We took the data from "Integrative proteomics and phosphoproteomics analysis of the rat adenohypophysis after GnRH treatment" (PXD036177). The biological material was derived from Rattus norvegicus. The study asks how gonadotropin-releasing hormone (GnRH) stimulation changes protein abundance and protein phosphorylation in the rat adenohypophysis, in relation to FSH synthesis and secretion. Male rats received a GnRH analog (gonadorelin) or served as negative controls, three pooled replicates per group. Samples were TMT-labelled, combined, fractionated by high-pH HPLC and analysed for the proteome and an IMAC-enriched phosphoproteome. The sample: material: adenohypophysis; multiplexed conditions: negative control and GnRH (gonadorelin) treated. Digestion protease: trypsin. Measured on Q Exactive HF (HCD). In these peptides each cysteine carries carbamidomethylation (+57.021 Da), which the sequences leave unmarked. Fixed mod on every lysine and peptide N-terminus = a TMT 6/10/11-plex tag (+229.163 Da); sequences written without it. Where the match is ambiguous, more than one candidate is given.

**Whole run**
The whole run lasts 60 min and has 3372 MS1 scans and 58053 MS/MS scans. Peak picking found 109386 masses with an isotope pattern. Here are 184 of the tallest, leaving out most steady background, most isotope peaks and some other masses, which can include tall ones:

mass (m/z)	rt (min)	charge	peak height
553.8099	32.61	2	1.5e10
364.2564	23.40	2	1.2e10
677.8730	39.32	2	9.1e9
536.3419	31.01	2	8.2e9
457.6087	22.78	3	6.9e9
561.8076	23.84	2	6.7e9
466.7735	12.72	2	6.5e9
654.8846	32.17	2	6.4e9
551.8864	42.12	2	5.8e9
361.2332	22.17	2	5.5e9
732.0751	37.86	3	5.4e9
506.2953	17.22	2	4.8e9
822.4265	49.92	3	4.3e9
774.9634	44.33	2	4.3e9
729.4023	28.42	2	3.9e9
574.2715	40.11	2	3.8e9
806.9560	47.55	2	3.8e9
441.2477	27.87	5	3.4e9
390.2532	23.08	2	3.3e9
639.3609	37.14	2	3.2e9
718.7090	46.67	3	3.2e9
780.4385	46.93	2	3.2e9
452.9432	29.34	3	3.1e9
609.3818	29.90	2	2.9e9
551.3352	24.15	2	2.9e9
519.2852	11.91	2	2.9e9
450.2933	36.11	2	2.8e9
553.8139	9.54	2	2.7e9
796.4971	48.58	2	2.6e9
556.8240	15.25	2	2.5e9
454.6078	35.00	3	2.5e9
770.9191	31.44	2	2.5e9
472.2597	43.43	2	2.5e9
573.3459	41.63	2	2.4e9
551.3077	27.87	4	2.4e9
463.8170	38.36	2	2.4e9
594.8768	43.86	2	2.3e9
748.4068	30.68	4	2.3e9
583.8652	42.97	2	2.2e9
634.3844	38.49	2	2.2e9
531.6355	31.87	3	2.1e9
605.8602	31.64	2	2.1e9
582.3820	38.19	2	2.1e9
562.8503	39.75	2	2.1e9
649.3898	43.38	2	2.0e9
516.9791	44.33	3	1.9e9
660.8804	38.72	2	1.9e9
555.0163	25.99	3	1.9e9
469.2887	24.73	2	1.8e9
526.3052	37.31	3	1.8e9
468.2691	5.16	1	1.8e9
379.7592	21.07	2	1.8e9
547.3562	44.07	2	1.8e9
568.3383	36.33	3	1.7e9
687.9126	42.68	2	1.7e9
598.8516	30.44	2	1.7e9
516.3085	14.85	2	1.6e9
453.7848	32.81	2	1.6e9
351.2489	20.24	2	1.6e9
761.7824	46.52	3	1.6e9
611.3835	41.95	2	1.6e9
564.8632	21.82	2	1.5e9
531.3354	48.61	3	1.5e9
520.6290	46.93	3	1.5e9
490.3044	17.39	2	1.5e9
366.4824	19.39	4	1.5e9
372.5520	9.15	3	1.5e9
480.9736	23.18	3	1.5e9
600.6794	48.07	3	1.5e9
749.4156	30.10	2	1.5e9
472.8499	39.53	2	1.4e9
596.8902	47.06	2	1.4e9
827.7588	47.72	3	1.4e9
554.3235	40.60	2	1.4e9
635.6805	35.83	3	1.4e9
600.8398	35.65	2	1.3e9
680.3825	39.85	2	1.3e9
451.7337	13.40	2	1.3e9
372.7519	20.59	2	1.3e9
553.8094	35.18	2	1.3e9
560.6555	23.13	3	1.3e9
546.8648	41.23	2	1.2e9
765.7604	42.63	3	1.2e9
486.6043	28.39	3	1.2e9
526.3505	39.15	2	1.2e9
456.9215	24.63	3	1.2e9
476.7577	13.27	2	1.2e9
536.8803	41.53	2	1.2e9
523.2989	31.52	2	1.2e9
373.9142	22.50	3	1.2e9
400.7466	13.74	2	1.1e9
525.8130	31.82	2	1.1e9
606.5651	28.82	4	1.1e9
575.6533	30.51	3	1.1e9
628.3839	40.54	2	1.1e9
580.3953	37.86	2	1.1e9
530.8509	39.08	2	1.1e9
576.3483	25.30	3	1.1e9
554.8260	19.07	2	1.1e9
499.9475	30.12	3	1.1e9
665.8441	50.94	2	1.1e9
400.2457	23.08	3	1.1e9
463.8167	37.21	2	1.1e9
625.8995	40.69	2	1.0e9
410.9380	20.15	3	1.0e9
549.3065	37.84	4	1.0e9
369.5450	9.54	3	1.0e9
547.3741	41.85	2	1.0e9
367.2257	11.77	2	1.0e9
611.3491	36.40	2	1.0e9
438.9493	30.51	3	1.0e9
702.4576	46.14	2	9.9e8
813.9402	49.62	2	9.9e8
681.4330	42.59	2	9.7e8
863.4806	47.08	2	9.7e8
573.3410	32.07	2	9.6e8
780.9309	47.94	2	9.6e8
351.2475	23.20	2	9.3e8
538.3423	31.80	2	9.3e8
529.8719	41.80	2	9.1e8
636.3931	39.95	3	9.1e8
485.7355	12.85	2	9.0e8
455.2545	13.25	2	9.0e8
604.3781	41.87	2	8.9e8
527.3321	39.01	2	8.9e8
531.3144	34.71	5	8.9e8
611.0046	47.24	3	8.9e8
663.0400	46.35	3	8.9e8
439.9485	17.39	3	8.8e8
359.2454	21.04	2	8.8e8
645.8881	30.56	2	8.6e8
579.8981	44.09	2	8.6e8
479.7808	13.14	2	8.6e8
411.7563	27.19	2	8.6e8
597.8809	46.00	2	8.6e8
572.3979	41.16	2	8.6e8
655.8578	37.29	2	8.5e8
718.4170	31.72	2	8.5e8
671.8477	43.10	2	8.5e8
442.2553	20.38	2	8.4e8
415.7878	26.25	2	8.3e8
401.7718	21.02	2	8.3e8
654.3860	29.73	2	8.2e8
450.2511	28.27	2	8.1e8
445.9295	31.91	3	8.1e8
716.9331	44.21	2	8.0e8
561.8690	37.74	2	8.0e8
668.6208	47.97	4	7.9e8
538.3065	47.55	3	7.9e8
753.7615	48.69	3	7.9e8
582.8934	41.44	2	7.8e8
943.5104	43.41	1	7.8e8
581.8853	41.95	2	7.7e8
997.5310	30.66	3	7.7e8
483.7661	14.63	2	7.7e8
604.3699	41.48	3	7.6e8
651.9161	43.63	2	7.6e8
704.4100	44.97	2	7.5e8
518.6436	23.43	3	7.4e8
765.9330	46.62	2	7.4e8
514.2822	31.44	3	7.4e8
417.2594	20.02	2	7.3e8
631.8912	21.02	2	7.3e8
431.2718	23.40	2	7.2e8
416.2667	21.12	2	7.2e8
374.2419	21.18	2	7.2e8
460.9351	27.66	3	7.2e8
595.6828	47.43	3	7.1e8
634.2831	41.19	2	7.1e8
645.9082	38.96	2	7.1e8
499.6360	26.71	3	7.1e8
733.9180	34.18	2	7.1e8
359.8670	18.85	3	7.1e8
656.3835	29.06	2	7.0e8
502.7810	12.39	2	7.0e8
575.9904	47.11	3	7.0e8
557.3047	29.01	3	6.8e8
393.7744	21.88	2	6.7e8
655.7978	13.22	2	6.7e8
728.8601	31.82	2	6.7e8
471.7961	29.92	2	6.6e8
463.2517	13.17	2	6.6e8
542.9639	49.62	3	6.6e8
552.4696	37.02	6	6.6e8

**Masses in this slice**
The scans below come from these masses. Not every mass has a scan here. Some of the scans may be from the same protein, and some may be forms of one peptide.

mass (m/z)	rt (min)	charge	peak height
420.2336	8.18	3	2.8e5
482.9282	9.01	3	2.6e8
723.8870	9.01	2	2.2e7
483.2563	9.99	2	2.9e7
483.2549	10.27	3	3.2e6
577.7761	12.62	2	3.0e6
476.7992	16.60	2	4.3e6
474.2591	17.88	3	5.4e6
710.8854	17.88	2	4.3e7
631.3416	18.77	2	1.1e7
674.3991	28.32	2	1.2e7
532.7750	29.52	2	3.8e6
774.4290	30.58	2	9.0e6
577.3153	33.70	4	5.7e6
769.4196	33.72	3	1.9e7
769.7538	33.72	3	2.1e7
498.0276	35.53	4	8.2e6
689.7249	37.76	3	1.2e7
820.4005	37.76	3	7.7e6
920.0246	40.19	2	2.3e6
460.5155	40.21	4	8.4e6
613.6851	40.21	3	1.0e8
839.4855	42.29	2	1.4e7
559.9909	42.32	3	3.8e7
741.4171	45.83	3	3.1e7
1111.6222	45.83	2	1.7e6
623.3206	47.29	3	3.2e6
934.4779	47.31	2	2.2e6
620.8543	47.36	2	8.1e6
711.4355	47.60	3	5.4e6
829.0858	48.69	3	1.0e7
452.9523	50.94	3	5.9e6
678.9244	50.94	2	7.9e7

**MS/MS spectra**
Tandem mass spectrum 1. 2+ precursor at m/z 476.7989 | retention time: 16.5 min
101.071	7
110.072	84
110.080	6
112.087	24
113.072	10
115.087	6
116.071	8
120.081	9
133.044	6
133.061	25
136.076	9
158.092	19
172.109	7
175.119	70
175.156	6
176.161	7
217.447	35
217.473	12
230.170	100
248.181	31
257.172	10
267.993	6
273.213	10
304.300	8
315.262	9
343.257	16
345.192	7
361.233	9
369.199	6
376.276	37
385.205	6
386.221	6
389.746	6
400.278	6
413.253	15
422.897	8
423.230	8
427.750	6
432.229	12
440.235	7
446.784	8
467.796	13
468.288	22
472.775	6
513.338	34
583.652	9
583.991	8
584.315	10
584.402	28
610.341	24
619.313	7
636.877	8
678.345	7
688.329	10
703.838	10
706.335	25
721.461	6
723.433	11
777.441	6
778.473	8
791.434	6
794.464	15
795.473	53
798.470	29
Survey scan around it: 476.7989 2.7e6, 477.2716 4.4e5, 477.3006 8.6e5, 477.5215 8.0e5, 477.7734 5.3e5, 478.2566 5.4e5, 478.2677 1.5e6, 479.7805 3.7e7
First choice: LGLAHGR
How sure: 95%
From: Laminin subunit alpha-5 (Lama5, F1MAN8)
Annotation: 175.119 y1, 369.199 y3, 440.235 y4, 610.341 y6, 343.257 b1, 400.278 b2, 584.402 b4, 721.461 b5, 361.233 b5++, 778.473 b6, 389.746 b6++, 158.092 y1-NH3, 315.262 a1, 467.796 precursor-H2O++, 468.288 precursor-NH3++, 110.072 Imm-H, 112.087 Imm-R-NH3, 230.170 cleaved tag

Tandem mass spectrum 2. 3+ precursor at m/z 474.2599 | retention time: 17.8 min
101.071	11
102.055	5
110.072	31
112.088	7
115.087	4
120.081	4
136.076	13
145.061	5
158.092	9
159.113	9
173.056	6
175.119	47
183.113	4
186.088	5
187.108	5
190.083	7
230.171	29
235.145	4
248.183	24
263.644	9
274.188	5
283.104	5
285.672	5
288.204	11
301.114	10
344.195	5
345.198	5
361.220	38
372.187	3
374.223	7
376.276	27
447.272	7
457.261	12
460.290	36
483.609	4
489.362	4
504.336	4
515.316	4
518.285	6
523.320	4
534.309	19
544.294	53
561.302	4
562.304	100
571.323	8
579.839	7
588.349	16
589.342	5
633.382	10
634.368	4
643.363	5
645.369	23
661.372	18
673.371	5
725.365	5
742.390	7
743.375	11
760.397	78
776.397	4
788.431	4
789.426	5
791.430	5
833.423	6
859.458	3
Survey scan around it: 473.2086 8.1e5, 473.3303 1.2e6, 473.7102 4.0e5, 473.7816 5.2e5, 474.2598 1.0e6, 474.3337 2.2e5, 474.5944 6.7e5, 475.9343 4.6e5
First choice: GSTSVN[Deamidated]GQVSVR
How sure: 99%
From: Laminin subunit alpha-5 (Lama5, F1MAN8)
Annotation: 175.119 y1, 274.188 y2, 361.220 y3, 460.290 y4, 588.349 y5, 645.369 y6, 760.397 y7, 859.458 y8, 374.223 b2, 562.304 b4, 661.372 b5, 776.397 b6, 833.423 b7, 158.092 y1-NH3, 344.195 y3-NH3, 571.323 y5-NH3, 285.672 y5-H2O++, 742.390 y7-H2O, 743.375 y7-NH3, 372.187 y7-NH3++, 457.261 b3-H2O, 544.294 b4-H2O, 643.363 b5-H2O, 447.272 a3, 534.309 a4, 633.382 a5, 145.061 internal N[Deamidated]G-CO, 159.113 internal SV-CO, 173.056 internal N[Deamidated]G, 186.088 internal GQ, 187.108 internal SV, 301.114 internal N[Deamidated]GQ, 101.071 Imm-Q, 112.088 Imm-R-NH3, 230.171 cleaved tag

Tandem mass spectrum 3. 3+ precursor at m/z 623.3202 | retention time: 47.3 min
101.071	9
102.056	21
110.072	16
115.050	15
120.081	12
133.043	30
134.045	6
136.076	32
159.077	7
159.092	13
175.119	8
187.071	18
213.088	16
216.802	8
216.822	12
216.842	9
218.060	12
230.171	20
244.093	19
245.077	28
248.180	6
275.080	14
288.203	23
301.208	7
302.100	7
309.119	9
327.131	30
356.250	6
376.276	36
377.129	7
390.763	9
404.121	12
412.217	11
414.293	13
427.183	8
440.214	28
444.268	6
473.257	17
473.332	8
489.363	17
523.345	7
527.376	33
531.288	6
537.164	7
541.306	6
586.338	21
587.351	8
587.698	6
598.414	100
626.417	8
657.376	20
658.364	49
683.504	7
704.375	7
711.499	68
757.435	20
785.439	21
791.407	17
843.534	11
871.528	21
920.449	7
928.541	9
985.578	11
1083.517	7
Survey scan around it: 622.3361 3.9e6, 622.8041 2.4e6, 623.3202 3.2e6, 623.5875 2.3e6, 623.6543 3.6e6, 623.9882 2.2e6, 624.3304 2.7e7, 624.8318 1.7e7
First choice: DQLAQYESGLMDLR
How sure: 99%
From: Laminin subunit alpha-5 (Lama5, F1MAN8)
Annotation: 175.119 y1, 288.203 y2, 704.375 y6, 791.407 y7, 920.449 y8, 1083.517 y9, 473.257 b2, 586.338 b3, 657.376 b4, 785.439 b5, 757.435 a5, 101.071 Imm-Q, 102.056 Imm-E, 136.076 Imm-Y, 230.171 cleaved tag

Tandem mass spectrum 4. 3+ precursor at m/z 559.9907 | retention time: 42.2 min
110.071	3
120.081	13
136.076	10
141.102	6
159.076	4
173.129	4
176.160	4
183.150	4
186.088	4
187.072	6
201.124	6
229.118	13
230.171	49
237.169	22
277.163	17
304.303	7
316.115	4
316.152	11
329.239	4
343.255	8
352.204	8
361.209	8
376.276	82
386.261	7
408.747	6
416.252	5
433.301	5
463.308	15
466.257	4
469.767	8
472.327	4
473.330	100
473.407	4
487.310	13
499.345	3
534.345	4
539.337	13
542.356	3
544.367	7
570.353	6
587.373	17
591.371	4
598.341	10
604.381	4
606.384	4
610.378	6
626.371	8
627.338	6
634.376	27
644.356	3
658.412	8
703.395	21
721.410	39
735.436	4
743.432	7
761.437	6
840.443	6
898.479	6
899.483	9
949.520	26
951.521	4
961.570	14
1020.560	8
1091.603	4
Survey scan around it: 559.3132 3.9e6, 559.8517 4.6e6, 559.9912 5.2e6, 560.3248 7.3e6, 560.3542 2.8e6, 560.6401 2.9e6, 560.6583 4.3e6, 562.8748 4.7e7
First choice: VGTFSLDAANPK
How sure: 99%
From: Laminin subunit alpha-5 (Lama5, F1MAN8)
Annotation: 376.276 y1, 473.330 y2, 237.169 y2++, 587.373 y3, 658.412 y4, 329.239 b1, 386.261 b2, 487.310 b3, 634.376 b4, 721.410 b5, 949.520 b7, 1020.560 b8, 1091.603 b9, 703.395 b5-H2O, 606.384 a4, 159.076 internal GT, 173.129 internal SL-CO, 186.088 internal AN, 187.072 internal DA, 201.124 internal SL, 229.118 internal LD, 316.152 internal SLD, 120.081 Imm-F, 230.171 cleaved tag

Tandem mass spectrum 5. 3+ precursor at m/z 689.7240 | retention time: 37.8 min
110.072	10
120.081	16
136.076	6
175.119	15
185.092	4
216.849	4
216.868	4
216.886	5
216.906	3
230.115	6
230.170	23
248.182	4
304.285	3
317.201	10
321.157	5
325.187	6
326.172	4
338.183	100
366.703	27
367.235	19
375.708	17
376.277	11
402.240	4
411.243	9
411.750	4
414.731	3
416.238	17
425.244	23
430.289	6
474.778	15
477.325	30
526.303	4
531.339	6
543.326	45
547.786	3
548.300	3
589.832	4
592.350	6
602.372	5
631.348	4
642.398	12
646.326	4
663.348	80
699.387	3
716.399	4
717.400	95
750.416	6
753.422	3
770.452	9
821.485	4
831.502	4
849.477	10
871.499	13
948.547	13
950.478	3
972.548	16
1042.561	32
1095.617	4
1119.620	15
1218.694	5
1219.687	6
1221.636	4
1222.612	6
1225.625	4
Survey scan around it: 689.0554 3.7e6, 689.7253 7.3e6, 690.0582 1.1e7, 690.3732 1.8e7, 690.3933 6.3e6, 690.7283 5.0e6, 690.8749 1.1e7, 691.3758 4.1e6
First choice: HPQGTVVFTTQVPTLGR
How sure: 99%
From: Laminin subunit alpha-5 (Lama5, F1MAN8)
Annotation: 175.119 y1, 543.326 y5, 642.398 y6, 770.452 y7, 871.499 y8, 972.548 y9, 1119.620 y10, 1218.694 y11, 367.235 b1, 592.350 b3, 325.187 b4++, 750.416 b5, 375.708 b5++, 849.477 b6, 425.244 b6++, 948.547 b7, 474.778 b7++, 1095.617 b8, 548.300 b8++, 526.303 y5-NH3, 753.422 y7-NH3, 631.348 b4-H2O, 366.703 b5-H2O++, 416.238 b6-H2O++, 589.832 b9-H2O++, 821.485 a6, 110.072 Imm-H, 120.081 Imm-F, 230.170 cleaved tag, 1219.687 y11 isotope
Another precursor seems to contribute: SITADPLDYR (2+, m/z 690.38): 338.183 y2, 430.289 b2, 531.339 b3, 602.372 b4, 663.348 y5, 717.400 b5, 1042.561 b8

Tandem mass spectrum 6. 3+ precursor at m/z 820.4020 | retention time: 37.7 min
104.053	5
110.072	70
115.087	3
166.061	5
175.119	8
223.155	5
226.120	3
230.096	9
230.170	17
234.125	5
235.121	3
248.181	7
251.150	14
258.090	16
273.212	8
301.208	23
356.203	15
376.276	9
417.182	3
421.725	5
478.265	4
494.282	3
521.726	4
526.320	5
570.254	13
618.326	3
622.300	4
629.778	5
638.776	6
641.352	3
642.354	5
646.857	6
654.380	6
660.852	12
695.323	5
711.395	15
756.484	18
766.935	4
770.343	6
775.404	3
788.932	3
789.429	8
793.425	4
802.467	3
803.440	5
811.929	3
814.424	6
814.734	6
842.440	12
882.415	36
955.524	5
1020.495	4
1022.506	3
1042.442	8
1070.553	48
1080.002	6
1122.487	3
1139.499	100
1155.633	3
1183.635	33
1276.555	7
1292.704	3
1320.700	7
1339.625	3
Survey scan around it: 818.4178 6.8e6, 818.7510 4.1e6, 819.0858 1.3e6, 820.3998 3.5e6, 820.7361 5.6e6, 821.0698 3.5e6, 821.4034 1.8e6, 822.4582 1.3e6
First choice: APQQGMIDLHPCPYSSLCR
How sure: 99%
From: Laminin subunit alpha-5 (Lama5, F1MAN8)
Annotation: 175.119 y1, 622.300 y5, 882.415 y7, 1042.442 y8, 521.726 y8++, 1139.499 y9, 570.254 y9++, 1276.555 y10, 695.323 y11++, 1080.002 y18++, 301.208 b1, 526.320 b3, 654.380 b4, 711.395 b5, 842.440 b6, 955.524 b7, 1070.553 b8, 1183.635 b9, 1320.700 b10, 660.852 b10++, 629.778 y10-H2O++, 273.212 a1, 1155.633 a9, 1292.704 a10, 223.155 internal LH-CO, 226.120 internal PQ, 230.096 internal PC-CO, 235.121 internal HP, 251.150 internal LH, 258.090 internal PC, 417.182 internal GMID, 104.053 Imm-M, 110.072 Imm-H, 230.170 cleaved tag

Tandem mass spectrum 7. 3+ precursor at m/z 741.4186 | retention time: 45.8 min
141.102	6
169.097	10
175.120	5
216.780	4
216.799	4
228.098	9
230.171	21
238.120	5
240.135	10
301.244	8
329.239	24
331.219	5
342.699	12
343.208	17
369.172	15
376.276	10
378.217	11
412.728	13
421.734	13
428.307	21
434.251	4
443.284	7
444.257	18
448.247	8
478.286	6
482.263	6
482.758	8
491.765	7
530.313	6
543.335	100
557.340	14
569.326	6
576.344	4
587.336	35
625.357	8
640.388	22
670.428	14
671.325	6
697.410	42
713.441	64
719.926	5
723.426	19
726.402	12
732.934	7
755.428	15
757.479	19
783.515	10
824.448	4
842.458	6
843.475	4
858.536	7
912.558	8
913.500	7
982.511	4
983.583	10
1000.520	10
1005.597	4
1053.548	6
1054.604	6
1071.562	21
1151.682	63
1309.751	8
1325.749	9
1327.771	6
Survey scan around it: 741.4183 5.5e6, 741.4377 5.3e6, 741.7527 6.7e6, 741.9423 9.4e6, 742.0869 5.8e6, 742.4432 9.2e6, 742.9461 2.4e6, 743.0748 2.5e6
First choice: AAASGPASASAPAAEILLTPAR
How sure: 99%
From: Integral membrane protein 2C (Itm2c, Q5PQL7)
Annotation: 175.120 y1, 343.208 y3, 444.257 y4, 557.340 y5, 670.428 y6, 783.515 y7, 912.558 y8, 983.583 y9, 1151.682 y11, 576.344 y11++, 1309.751 y13, 443.284 b3, 530.313 b4, 587.336 b5, 755.428 b7, 842.458 b8, 913.500 b9, 1000.520 b10, 1071.562 b11, 569.326 b5-H2O, 824.448 b8-H2O, 982.511 b10-H2O, 1053.548 b11-H2O, 240.135 internal APA, 482.263 internal PAAEI, 230.171 cleaved tag

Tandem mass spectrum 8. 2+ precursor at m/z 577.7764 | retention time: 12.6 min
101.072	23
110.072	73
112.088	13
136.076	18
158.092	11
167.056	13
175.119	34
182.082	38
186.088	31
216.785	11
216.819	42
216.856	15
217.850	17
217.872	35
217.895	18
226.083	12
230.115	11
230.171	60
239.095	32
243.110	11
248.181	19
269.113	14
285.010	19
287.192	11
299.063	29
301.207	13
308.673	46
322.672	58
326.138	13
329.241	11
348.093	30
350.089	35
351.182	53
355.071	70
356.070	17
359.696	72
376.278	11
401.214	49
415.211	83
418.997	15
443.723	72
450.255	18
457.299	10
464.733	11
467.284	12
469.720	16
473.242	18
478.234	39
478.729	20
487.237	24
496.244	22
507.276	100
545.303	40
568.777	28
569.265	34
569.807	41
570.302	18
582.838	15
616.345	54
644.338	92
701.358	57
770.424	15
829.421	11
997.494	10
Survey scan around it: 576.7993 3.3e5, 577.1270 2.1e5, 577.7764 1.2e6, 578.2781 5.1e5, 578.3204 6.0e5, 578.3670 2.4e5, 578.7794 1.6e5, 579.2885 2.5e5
First choice: GYGHGQGSY
How sure: 99%
From: Interleukin enhancer-binding factor 3 (Ilf3, Q9JIL3)
Annotation: 182.082 y1, 269.113 y2, 326.138 y3, 287.192 b1, 450.255 b2, 507.276 b3, 644.338 b4, 322.672 b4++, 701.358 b5, 351.182 b5++, 829.421 b6, 415.211 b6++, 443.723 b7++, 487.237 b8++, 478.234 b8-H2O++, 478.729 b8-NH3++, 616.345 a4, 569.265 precursor-NH3++, 158.092 internal GQ-CO, 186.088 internal GQ, 243.110 internal GQG, 101.072 Imm-Q, 110.072 Imm-H, 136.076 Imm-Y, 230.171 cleaved tag

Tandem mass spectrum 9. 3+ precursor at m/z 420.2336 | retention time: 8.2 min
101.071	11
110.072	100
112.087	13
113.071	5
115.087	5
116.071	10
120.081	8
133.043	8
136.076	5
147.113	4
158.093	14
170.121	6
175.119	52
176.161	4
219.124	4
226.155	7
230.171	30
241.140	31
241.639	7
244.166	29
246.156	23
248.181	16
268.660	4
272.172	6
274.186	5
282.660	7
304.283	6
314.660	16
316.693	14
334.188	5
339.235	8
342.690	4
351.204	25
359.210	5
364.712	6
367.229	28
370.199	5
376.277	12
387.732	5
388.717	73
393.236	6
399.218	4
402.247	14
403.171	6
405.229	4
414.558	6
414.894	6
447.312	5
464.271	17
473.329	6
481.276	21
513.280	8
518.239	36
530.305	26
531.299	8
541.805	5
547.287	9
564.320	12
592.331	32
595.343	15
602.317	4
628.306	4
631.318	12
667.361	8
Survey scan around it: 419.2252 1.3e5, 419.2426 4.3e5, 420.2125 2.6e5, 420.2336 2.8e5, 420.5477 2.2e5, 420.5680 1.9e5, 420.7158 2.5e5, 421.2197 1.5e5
First choice: YAQHQQVR
How sure: 99%
From: Small ribosomal subunit protein eS1 (Rps3a, P49242)
Annotation: 175.119 y1, 274.186 y2, 402.247 y3, 530.305 y4, 667.361 y5, 334.188 y5++, 393.236 b1, 464.271 b2, 592.331 b3, 158.093 y1-NH3, 513.280 y4-NH3, 414.558 precursor-NH3+++, 101.071 Imm-Q, 110.072 Imm-H, 112.087 Imm-R-NH3, 136.076 Imm-Y, 230.171 cleaved tag, 414.894 precursor-NH3+++ isotope

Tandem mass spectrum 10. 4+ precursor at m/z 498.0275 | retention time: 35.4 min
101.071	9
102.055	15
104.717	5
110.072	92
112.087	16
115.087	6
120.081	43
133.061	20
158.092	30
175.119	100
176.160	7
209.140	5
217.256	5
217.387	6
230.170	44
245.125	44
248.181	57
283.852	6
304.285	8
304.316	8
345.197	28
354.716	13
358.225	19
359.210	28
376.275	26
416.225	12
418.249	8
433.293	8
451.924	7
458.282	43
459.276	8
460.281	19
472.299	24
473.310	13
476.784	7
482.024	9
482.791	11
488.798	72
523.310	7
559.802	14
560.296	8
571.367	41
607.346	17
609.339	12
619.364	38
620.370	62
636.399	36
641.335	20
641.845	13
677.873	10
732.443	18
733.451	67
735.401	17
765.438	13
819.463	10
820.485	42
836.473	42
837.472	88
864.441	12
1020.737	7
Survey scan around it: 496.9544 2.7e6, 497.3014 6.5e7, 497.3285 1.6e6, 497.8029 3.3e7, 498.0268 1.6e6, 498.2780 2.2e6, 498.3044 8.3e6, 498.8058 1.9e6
First choice: not identified

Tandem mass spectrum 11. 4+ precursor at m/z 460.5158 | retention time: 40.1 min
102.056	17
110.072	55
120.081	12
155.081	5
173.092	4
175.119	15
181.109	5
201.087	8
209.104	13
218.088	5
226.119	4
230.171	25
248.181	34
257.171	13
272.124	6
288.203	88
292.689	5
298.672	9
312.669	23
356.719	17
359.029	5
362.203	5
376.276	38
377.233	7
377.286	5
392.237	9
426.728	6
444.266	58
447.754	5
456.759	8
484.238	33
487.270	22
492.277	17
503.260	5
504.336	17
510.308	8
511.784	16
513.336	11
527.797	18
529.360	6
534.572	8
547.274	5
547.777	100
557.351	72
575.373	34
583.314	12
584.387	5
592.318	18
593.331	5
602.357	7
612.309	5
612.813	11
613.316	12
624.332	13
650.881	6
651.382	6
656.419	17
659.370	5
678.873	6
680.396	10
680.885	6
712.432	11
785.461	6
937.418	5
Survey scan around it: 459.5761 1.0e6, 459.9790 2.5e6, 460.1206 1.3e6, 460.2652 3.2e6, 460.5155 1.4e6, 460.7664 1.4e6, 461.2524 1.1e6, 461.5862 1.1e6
First choice: VDLVEAAEAHAQK
How sure: 99%
From: Laminin subunit alpha-5 (Lama5, F1MAN8)
Annotation: 376.276 y1, 504.336 y2, 575.373 y3, 712.432 y4, 356.719 y4++, 392.237 y5++, 456.759 y6++, 492.277 y7++, 527.797 y8++, 592.318 y9++, 444.266 b2, 557.351 b3, 656.419 b4, 785.461 b5, 447.754 y6-H2O++, 583.314 y9-H2O++, 529.360 a3, 272.124 internal EAA, 102.056 Imm-E, 110.072 Imm-H, 230.171 cleaved tag

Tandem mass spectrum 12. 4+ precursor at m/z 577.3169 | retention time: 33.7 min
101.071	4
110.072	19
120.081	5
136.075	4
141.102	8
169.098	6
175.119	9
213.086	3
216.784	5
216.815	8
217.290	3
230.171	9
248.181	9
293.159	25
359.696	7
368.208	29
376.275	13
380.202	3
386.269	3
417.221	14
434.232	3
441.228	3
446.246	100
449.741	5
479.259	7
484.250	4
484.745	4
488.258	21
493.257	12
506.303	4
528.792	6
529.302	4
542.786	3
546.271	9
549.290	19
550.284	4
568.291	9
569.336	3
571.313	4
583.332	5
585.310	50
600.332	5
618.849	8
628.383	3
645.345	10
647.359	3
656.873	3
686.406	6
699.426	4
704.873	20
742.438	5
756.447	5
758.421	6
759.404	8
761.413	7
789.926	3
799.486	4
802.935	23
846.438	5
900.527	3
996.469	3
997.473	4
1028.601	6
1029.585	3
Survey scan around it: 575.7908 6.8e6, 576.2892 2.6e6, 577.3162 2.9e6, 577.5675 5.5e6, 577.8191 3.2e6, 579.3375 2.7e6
First choice: VAASQLTQHAGDLTVPAGGQR
How sure: 99%
From: ADP-ribosylation factor interacting protein 1, isoform CRA_b (Arfip1, A6J5X0)
Annotation: 175.119 y1, 417.221 y4, 488.258 y5, 585.310 y6, 293.159 y6++, 686.406 b5, 799.486 b6, 900.527 b7, 1028.601 b8, 583.332 b9++, 618.849 b10++, 647.359 b11++, 704.873 b12++, 761.413 b13++, 802.935 b14-H2O++, 101.071 Imm-Q, 110.072 Imm-H, 230.171 cleaved tag

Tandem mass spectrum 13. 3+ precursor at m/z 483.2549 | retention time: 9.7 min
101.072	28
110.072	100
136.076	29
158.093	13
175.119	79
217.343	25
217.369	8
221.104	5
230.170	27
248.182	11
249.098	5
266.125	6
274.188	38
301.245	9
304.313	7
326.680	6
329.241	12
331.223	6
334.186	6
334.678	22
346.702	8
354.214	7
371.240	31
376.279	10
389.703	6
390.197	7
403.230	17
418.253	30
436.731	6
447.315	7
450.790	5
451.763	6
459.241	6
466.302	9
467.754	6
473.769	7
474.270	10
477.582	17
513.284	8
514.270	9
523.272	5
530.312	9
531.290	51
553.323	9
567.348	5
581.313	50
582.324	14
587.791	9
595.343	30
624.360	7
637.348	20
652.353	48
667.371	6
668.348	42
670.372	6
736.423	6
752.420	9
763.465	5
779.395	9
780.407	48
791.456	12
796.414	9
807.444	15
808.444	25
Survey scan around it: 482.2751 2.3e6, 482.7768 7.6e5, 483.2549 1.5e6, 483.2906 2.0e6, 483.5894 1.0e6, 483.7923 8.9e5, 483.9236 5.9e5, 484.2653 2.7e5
First choice: TSYAQHQQ[Deamidated]VR
How sure: 99%
From: Small ribosomal subunit protein eS1 (Rps3a, P49242)
Annotation: 175.119 y1, 274.188 y2, 403.230 y3, 531.290 y4, 668.348 y5, 334.678 y5++, 796.414 y6, 331.223 b1, 418.253 b2, 581.313 b3, 652.353 b4, 780.407 b5, 459.241 b6++, 523.272 b7++, 587.791 b8++, 158.093 y1-NH3, 514.270 y4-NH3, 779.395 y6-NH3, 390.197 y6-NH3++, 553.323 a3, 624.360 a4, 752.420 a5, 477.582 precursor-NH3+++, 266.125 internal QH, 101.072 Imm-Q, 110.072 Imm-H, 136.076 Imm-Y, 230.170 cleaved tag

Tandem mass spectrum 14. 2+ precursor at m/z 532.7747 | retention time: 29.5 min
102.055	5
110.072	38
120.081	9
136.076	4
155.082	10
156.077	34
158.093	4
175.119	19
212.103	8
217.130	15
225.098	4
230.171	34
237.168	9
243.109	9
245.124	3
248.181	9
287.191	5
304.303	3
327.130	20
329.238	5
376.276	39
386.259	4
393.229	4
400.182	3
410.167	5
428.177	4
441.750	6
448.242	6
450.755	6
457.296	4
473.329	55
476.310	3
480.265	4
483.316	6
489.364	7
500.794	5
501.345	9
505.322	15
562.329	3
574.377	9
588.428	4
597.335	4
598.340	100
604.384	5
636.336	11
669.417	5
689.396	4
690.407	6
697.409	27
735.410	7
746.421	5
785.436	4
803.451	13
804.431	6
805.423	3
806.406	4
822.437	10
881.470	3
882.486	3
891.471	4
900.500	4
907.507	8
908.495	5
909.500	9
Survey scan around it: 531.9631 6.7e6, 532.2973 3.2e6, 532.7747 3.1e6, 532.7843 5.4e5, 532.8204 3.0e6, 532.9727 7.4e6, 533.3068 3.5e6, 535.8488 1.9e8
First choice: VFCVSSH
How sure: 98%
From: Laminin subunit alpha-5 (Lama5, F1MAN8)
Annotation: 156.077 y1, 243.109 y2, 329.238 b1, 476.310 b2, 636.336 b3, 735.410 b4, 822.437 b5, 225.098 y2-H2O, 804.431 b5-H2O, 110.072 Imm-H, 120.081 Imm-F, 230.171 cleaved tag

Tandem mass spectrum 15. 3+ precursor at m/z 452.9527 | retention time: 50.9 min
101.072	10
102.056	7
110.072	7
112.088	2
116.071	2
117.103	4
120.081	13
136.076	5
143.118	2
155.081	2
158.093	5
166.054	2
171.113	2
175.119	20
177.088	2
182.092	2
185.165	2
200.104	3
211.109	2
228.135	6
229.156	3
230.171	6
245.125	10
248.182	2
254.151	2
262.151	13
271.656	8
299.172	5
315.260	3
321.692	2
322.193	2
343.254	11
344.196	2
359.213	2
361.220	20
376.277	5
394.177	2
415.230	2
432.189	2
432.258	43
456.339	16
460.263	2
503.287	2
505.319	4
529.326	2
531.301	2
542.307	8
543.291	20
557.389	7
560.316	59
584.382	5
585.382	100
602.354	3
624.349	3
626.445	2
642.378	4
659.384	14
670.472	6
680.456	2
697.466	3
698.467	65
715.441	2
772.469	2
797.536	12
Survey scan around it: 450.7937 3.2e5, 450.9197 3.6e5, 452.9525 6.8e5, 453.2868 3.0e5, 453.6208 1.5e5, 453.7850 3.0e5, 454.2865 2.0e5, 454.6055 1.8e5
First choice: LLEIVQAVSR
How sure: 99%
From: Laminin subunit alpha-5 (Lama5, F1MAN8)
Annotation: 175.119 y1, 262.151 y2, 361.220 y3, 432.258 y4, 560.316 y5, 659.384 y6, 772.469 y7, 343.254 b1, 456.339 b2, 585.382 b3, 698.467 b4, 797.536 b5, 158.093 y1-NH3, 245.125 y2-NH3, 344.196 y3-NH3, 415.230 y4-NH3, 542.307 y5-H2O, 543.291 y5-NH3, 271.656 y5-H2O++, 680.456 b4-H2O, 315.260 a1, 557.389 a3, 670.472 a4, 143.118 internal AV-CO, 171.113 internal AV, 200.104 internal QA, 228.135 internal VQ, 299.172 internal VQA, 101.072 Imm-Q, 102.056 Imm-E, 112.088 Imm-R-NH3, 230.171 cleaved tag

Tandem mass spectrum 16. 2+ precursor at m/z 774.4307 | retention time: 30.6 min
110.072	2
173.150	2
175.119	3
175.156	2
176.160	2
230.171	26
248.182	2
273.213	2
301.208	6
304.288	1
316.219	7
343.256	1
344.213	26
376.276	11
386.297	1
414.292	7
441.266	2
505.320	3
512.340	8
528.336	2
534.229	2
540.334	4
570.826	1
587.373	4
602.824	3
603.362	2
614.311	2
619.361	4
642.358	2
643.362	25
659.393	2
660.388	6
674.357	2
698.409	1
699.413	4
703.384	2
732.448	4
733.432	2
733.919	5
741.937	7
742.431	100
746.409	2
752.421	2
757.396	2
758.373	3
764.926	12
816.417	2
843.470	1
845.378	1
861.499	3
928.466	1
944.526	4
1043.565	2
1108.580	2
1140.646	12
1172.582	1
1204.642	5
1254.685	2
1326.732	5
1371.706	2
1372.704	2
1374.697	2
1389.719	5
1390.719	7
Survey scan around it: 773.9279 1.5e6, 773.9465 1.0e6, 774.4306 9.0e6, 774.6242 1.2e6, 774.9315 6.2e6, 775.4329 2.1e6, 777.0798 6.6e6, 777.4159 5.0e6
First choice: NPVM[Oxidation]ELNEK
How sure: 99%
From: Interleukin enhancer-binding factor 3 (Ilf3, Q9JIL3)
Annotation: 376.276 y1, 505.320 y2, 619.361 y3, 732.448 y4, 1204.642 y8, 602.824 y8++, 344.213 b1, 441.266 b2, 540.334 b3, 816.417 b5, 1172.582 b8, 843.470 y5-H2O, 944.526 y6-CH4SO, 1140.646 y8-CH4SO, 570.826 y8-CH4SO++, 1108.580 b8-CH4SO, 316.219 a1, 512.340 a3, 742.431 precursor-CH4SO++, 230.171 cleaved tag

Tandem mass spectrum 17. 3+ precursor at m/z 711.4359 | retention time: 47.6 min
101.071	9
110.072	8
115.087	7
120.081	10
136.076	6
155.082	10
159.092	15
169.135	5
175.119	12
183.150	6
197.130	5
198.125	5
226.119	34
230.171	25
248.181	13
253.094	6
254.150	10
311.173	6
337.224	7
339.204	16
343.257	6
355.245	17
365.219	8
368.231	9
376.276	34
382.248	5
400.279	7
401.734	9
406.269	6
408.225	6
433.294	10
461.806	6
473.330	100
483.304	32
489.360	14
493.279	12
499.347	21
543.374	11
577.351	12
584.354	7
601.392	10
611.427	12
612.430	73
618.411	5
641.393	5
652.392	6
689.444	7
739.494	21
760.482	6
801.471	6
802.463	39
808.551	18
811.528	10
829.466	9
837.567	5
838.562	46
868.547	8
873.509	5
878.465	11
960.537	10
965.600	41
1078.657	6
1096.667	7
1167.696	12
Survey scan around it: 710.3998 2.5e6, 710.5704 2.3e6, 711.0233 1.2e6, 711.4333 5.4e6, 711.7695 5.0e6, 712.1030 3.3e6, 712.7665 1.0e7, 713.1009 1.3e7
First choice: GLVLPVGGSSAPGPLQPK
How sure: 99%
From: Mediator of RNA polymerase II transcription subunit 25 (Med25, A0A8I6AJG1)
Annotation: 376.276 y1, 473.330 y2, 601.392 y3, 811.528 y5, 406.269 y5++, 868.547 y6, 965.600 y7, 483.304 y7++, 400.279 b2, 499.347 b3, 612.430 b4, 808.551 b6, 1096.667 b10, 1167.696 b11, 1078.657 b10-H2O, 155.082 internal PG, 169.135 internal PV-CO, 197.130 internal PV, 198.125 internal QP-CO, 226.119 internal QP, 254.150 internal PVG, 311.173 internal PVGG, 339.204 internal PLQ, 365.219 internal PGPL, 493.279 internal PGPLQ, 101.071 Imm-Q, 230.171 cleaved tag

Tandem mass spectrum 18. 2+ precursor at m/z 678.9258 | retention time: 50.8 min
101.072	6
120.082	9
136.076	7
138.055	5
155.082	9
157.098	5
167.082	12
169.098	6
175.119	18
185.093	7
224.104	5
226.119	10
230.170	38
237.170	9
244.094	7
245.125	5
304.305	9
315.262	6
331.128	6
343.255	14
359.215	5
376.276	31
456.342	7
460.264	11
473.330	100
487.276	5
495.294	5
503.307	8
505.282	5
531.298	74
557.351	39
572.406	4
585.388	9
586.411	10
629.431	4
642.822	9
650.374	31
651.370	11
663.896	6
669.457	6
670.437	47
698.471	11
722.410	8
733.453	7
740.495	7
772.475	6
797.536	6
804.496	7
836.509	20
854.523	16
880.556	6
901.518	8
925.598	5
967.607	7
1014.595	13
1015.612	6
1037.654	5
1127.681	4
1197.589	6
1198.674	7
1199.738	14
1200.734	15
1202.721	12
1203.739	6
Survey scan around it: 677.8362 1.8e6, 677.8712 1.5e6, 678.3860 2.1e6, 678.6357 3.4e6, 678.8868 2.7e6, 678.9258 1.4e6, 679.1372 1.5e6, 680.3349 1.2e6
The same neutral mass as scan 15, at another charge and at about the same time. Recurring here: that scan's b1, b2, b3, b4, b5, y1 and y7.
First choice: LLEIVQAVSR
How sure: 90%
From: Laminin subunit alpha-5 (Lama5, F1MAN8)
Annotation: 175.119 y1, 772.475 y7, 901.518 y8, 1014.595 y9, 343.255 b1, 456.342 b2, 585.388 b3, 698.471 b4, 797.536 b5, 925.598 b6, 245.125 y2-NH3, 315.262 a1, 101.072 Imm-Q, 230.170 cleaved tag
Another precursor seems to contribute: VLDLPSLSSQDPAGPSLAM[Oxidation]LPK (4+, m/z 678.39): 376.276 y1, 473.330 y2, 557.351 b3, 670.437 b4, 733.453 y4, 804.496 y5, 854.523 b6, 967.607 b7

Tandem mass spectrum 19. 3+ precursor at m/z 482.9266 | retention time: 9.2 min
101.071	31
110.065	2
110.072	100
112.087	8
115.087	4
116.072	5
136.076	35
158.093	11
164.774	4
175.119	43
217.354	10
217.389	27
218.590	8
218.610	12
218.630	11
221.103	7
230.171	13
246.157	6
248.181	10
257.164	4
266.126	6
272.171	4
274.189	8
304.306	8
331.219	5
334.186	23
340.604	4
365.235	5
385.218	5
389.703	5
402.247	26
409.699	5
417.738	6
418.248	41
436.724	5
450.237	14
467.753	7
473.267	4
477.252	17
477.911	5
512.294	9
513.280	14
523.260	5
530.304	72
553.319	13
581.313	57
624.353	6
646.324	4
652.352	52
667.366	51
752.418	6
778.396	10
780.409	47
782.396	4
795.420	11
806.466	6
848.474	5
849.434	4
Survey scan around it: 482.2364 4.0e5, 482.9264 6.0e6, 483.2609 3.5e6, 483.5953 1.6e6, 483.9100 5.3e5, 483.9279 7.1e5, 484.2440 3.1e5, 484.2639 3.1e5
Against scan 13, the neutral mass is about 0.98 Da lighter. The peaks in common include scan 13's b1, b2, b3, b4, b5, b7++, y1 and y2. Shifted by that mass, divided by the ion's charge: that scan's y3 to 402.247, y4 to 530.304, y5 to 667.366, y5++ to 334.186, y6 to 795.420.
First choice: TSYAQHQQVR
How sure: 99%
From: Small ribosomal subunit protein eS1 (Rps3a, P49242)
Annotation: 175.119 y1, 274.189 y2, 402.247 y3, 530.304 y4, 667.366 y5, 334.186 y5++, 795.420 y6, 331.219 b1, 418.248 b2, 581.313 b3, 652.352 b4, 780.409 b5, 523.260 b7++, 158.093 y1-NH3, 257.164 y2-NH3, 385.218 y3-NH3, 512.294 y4-H2O, 513.280 y4-NH3, 778.396 y6-NH3, 389.703 y6-NH3++, 849.434 y7-NH3, 450.237 b6-H2O++, 553.319 a3, 624.353 a4, 752.418 a5, 477.252 precursor-NH3+++, 266.126 internal QH, 101.071 Imm-Q, 110.072 Imm-H, 112.087 Imm-R-NH3, 136.076 Imm-Y, 230.171 cleaved tag

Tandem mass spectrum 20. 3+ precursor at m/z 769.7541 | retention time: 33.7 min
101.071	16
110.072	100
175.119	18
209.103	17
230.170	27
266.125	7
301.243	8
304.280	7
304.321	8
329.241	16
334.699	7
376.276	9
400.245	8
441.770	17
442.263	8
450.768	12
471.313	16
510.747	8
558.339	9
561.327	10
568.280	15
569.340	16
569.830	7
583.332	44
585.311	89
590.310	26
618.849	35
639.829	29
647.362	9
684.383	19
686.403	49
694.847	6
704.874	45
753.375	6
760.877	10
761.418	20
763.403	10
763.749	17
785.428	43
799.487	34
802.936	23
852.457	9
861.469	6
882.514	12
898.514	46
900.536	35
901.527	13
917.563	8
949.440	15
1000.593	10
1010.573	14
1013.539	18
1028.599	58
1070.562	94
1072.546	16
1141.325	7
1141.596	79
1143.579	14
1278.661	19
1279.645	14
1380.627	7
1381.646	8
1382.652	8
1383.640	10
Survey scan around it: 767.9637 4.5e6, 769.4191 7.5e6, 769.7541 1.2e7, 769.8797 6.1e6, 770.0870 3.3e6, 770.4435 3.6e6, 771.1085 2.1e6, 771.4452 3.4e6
First choice: VAASQLTQHAGDLTVPAGGQR isolated at M+1
How sure: 99%
From: ADP-ribosylation factor interacting protein 1, isoform CRA_b (Arfip1, A6J5X0)
Annotation: 175.119 y1, 585.311 y6, 684.383 y7, 785.428 y8, 898.514 y9, 1013.539 y10, 1070.562 y11, 1141.596 y12, 1278.661 y13, 639.829 y13++, 329.241 b1, 471.313 b3, 558.339 b4, 686.403 b5, 799.487 b6, 900.536 b7, 1028.599 b8, 583.332 b9++, 618.849 b10++, 647.362 b11++, 704.874 b12++, 761.418 b13++, 861.469 b15++, 568.280 y6-NH3, 1010.573 b8-H2O, 802.936 b14-H2O++, 301.243 a1, 763.749 precursor-NH3+++, 209.103 internal HA, 266.125 internal QH, 101.071 Imm-Q, 110.072 Imm-H, 230.170 cleaved tag

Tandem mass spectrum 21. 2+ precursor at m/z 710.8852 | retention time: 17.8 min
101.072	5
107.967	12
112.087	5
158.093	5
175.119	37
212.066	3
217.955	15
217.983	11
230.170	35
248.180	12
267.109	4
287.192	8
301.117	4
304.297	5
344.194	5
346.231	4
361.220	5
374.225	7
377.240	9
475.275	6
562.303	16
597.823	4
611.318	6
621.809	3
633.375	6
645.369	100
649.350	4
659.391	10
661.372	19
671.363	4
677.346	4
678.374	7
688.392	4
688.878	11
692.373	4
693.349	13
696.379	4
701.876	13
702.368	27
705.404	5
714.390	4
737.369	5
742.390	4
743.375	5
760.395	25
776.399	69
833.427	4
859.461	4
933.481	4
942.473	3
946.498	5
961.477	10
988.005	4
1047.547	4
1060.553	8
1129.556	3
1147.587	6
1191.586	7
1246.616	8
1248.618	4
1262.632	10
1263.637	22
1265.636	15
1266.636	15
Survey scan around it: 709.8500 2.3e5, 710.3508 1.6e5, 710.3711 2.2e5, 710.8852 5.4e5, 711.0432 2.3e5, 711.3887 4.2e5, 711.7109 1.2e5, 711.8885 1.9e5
Same neutral mass as scan 2, in a different charge state and at about the same time. Shared peaks include that scan's b5, b6, b7, y1, y3, y6, y7 and y8.
First choice: GSTSVN[Deamidated]GQVSVR
How sure: 99%
From: Laminin subunit alpha-5 (Lama5, F1MAN8)
Annotation: 175.119 y1, 361.220 y3, 645.369 y6, 760.395 y7, 859.461 y8, 946.498 y9, 1047.547 y10, 287.192 b1, 374.225 b2, 475.275 b3, 562.303 b4, 661.372 b5, 776.399 b6, 833.427 b7, 961.477 b8, 1060.553 b9, 1147.587 b10, 158.093 y1-NH3, 344.194 y3-NH3, 742.390 y7-H2O, 743.375 y7-NH3, 1129.556 b10-H2O, 346.231 a2, 633.375 a5, 933.481 a8, 701.876 precursor-H2O++, 702.368 precursor-NH3++, 301.117 internal N[Deamidated]GQ, 101.072 Imm-Q, 112.087 Imm-R-NH3, 230.170 cleaved tag

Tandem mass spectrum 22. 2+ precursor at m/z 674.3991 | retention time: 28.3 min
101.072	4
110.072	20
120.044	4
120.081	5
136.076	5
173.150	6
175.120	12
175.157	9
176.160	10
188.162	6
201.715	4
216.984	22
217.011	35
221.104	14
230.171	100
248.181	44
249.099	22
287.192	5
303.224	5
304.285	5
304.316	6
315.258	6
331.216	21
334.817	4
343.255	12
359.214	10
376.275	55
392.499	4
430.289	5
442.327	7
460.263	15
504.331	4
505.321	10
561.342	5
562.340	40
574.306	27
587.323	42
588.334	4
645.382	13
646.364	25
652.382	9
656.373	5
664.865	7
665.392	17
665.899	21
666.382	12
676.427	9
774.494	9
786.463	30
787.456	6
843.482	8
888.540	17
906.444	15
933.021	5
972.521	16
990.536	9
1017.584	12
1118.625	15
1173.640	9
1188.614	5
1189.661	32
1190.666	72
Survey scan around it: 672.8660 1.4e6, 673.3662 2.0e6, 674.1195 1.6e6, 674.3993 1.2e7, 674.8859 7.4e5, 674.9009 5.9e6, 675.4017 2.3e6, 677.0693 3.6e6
First choice: TQDVLGEK
How sure: 85%
From: RCG46746 (rCG_46746, A6IX71)
Annotation: 376.275 y1, 505.321 y2, 562.340 y3, 774.494 y5, 1017.584 y7, 331.216 b1, 574.306 b3, 786.463 b5, 843.482 b6, 972.521 b7, 303.224 a1, 665.392 precursor-H2O++, 101.072 Imm-Q, 230.171 cleaved tag, 665.899 precursor-H2O++ isotope

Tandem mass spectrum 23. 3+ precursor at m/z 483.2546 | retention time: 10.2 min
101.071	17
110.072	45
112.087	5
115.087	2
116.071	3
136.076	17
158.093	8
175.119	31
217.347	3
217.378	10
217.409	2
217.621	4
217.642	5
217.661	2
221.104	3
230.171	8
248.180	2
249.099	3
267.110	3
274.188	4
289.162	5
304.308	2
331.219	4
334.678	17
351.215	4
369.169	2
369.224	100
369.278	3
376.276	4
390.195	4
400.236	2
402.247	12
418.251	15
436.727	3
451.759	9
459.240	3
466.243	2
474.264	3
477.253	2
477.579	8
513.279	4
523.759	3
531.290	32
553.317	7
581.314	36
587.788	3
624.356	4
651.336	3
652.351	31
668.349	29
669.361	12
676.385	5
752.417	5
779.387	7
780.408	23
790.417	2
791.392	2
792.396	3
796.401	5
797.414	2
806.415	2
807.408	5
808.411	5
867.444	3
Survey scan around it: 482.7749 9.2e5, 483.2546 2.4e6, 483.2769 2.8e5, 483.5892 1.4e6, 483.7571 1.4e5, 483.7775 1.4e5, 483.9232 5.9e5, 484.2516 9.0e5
The same precursor as scan 13. A modification may sit on another residue here, which would move the fragments between the two sites. Recurring here: scan 13's b6++, b8++, y1, y2, y4, y5, y5++ and y6.
First choice: TSYAQHQ[Deamidated]QVR
How sure: 98%
From: Small ribosomal subunit protein eS1 (Rps3a, P49242)
Annotation: 175.119 y1, 274.188 y2, 402.247 y3, 531.290 y4, 668.349 y5, 334.678 y5++, 796.401 y6, 867.444 y7, 331.219 b1, 418.251 b2, 581.314 b3, 652.351 b4, 780.408 b5, 459.240 b6++, 523.759 b7++, 587.788 b8++, 158.093 y1-NH3, 513.279 y4-H2O, 779.387 y6-NH3, 390.195 y6-NH3++, 400.236 b2-H2O, 553.317 a3, 624.356 a4, 752.417 a5, 477.253 precursor-H2O+++, 477.579 precursor-NH3+++, 267.110 internal HQ[Deamidated], 101.071 Imm-Q, 110.072 Imm-H, 112.087 Imm-R-NH3, 136.076 Imm-Y, 230.171 cleaved tag

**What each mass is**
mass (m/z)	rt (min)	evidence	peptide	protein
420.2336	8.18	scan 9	YAQHQQVR	Rps3a
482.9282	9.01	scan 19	TSYAQHQQVR	Rps3a
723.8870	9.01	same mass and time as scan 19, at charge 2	TSYAQHQQVR	Rps3a
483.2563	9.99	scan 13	TSYAQHQQ[Deamidated]VR	Rps3a
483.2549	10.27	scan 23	TSYAQHQ[Deamidated]QVR	Rps3a
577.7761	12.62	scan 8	GYGHGQGSY	Ilf3
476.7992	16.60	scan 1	LGLAHGR	Lama5
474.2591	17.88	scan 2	GSTSVN[Deamidated]GQVSVR	Lama5
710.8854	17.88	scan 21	GSTSVN[Deamidated]GQVSVR	Lama5
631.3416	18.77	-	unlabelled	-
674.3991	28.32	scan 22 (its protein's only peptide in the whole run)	TQDVLGEK	RCG46746 (A6IX71) (rests on one peptide)
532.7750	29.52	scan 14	VFCVSSH	Lama5
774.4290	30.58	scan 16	NPVM[Oxidation]ELNEK	Ilf3
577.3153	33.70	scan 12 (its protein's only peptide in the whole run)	VAASQLTQHAGDLTVPAGGQR	Arfip1 (rests on one peptide)
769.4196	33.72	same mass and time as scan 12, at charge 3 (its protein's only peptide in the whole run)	VAASQLTQHAGDLTVPAGGQR	Arfip1 (rests on one peptide)
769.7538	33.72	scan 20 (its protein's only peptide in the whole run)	VAASQLTQHAGDLTVPAGGQR isolated at M+1	Arfip1 (rests on one peptide)
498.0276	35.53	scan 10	unlabelled	-
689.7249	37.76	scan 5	HPQGTVVFTTQVPTLGR	Lama5
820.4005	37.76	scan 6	APQQGMIDLHPCPYSSLCR	Lama5
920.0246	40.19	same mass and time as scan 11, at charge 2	VDLVEAAEAHAQK	Lama5
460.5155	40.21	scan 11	VDLVEAAEAHAQK	Lama5
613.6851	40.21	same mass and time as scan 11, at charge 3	VDLVEAAEAHAQK	Lama5
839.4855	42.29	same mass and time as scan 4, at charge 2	VGTFSLDAANPK	Lama5
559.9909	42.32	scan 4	VGTFSLDAANPK	Lama5
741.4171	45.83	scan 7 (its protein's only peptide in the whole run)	AAASGPASASAPAAEILLTPAR	Itm2c (rests on one peptide)
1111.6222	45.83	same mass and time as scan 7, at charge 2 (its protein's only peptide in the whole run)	AAASGPASASAPAAEILLTPAR	Itm2c (rests on one peptide)
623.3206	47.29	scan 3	DQLAQYESGLMDLR	Lama5
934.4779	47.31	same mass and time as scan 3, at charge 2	DQLAQYESGLMDLR	Lama5
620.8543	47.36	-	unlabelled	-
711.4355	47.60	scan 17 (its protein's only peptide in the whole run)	GLVLPVGGSSAPGPLQPK	Med25 (rests on one peptide)
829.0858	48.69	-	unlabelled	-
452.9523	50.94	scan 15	LLEIVQAVSR	Lama5
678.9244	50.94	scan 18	LLEIVQAVSR	Lama5

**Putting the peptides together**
- Scans 1, 2, 3, 4, 5, 6, 11, 14, 15, 18 and 21: 9 peptides of Laminin subunit alpha-5 (Lama5, F1MAN8). These scans cover residues 942-953, 1138-1156, 1208-1214, 1286-1302, 1616-1627, 2279-2288, 2370-2383, 2480-2492 and 2581-2587 of its 3713 residues.
- Scans 8 and 16: 2 peptides of Interleukin enhancer-binding factor 3 (Ilf3, Q9JIL3). These scans cover residues 527-535 and 777-785 of its 897 residues.
- Scans 9, 13, 19 and 23: 2 peptides of Small ribosomal subunit protein eS1 (Rps3a, P49242). These scans cover residues 153-162 of its 264 residues.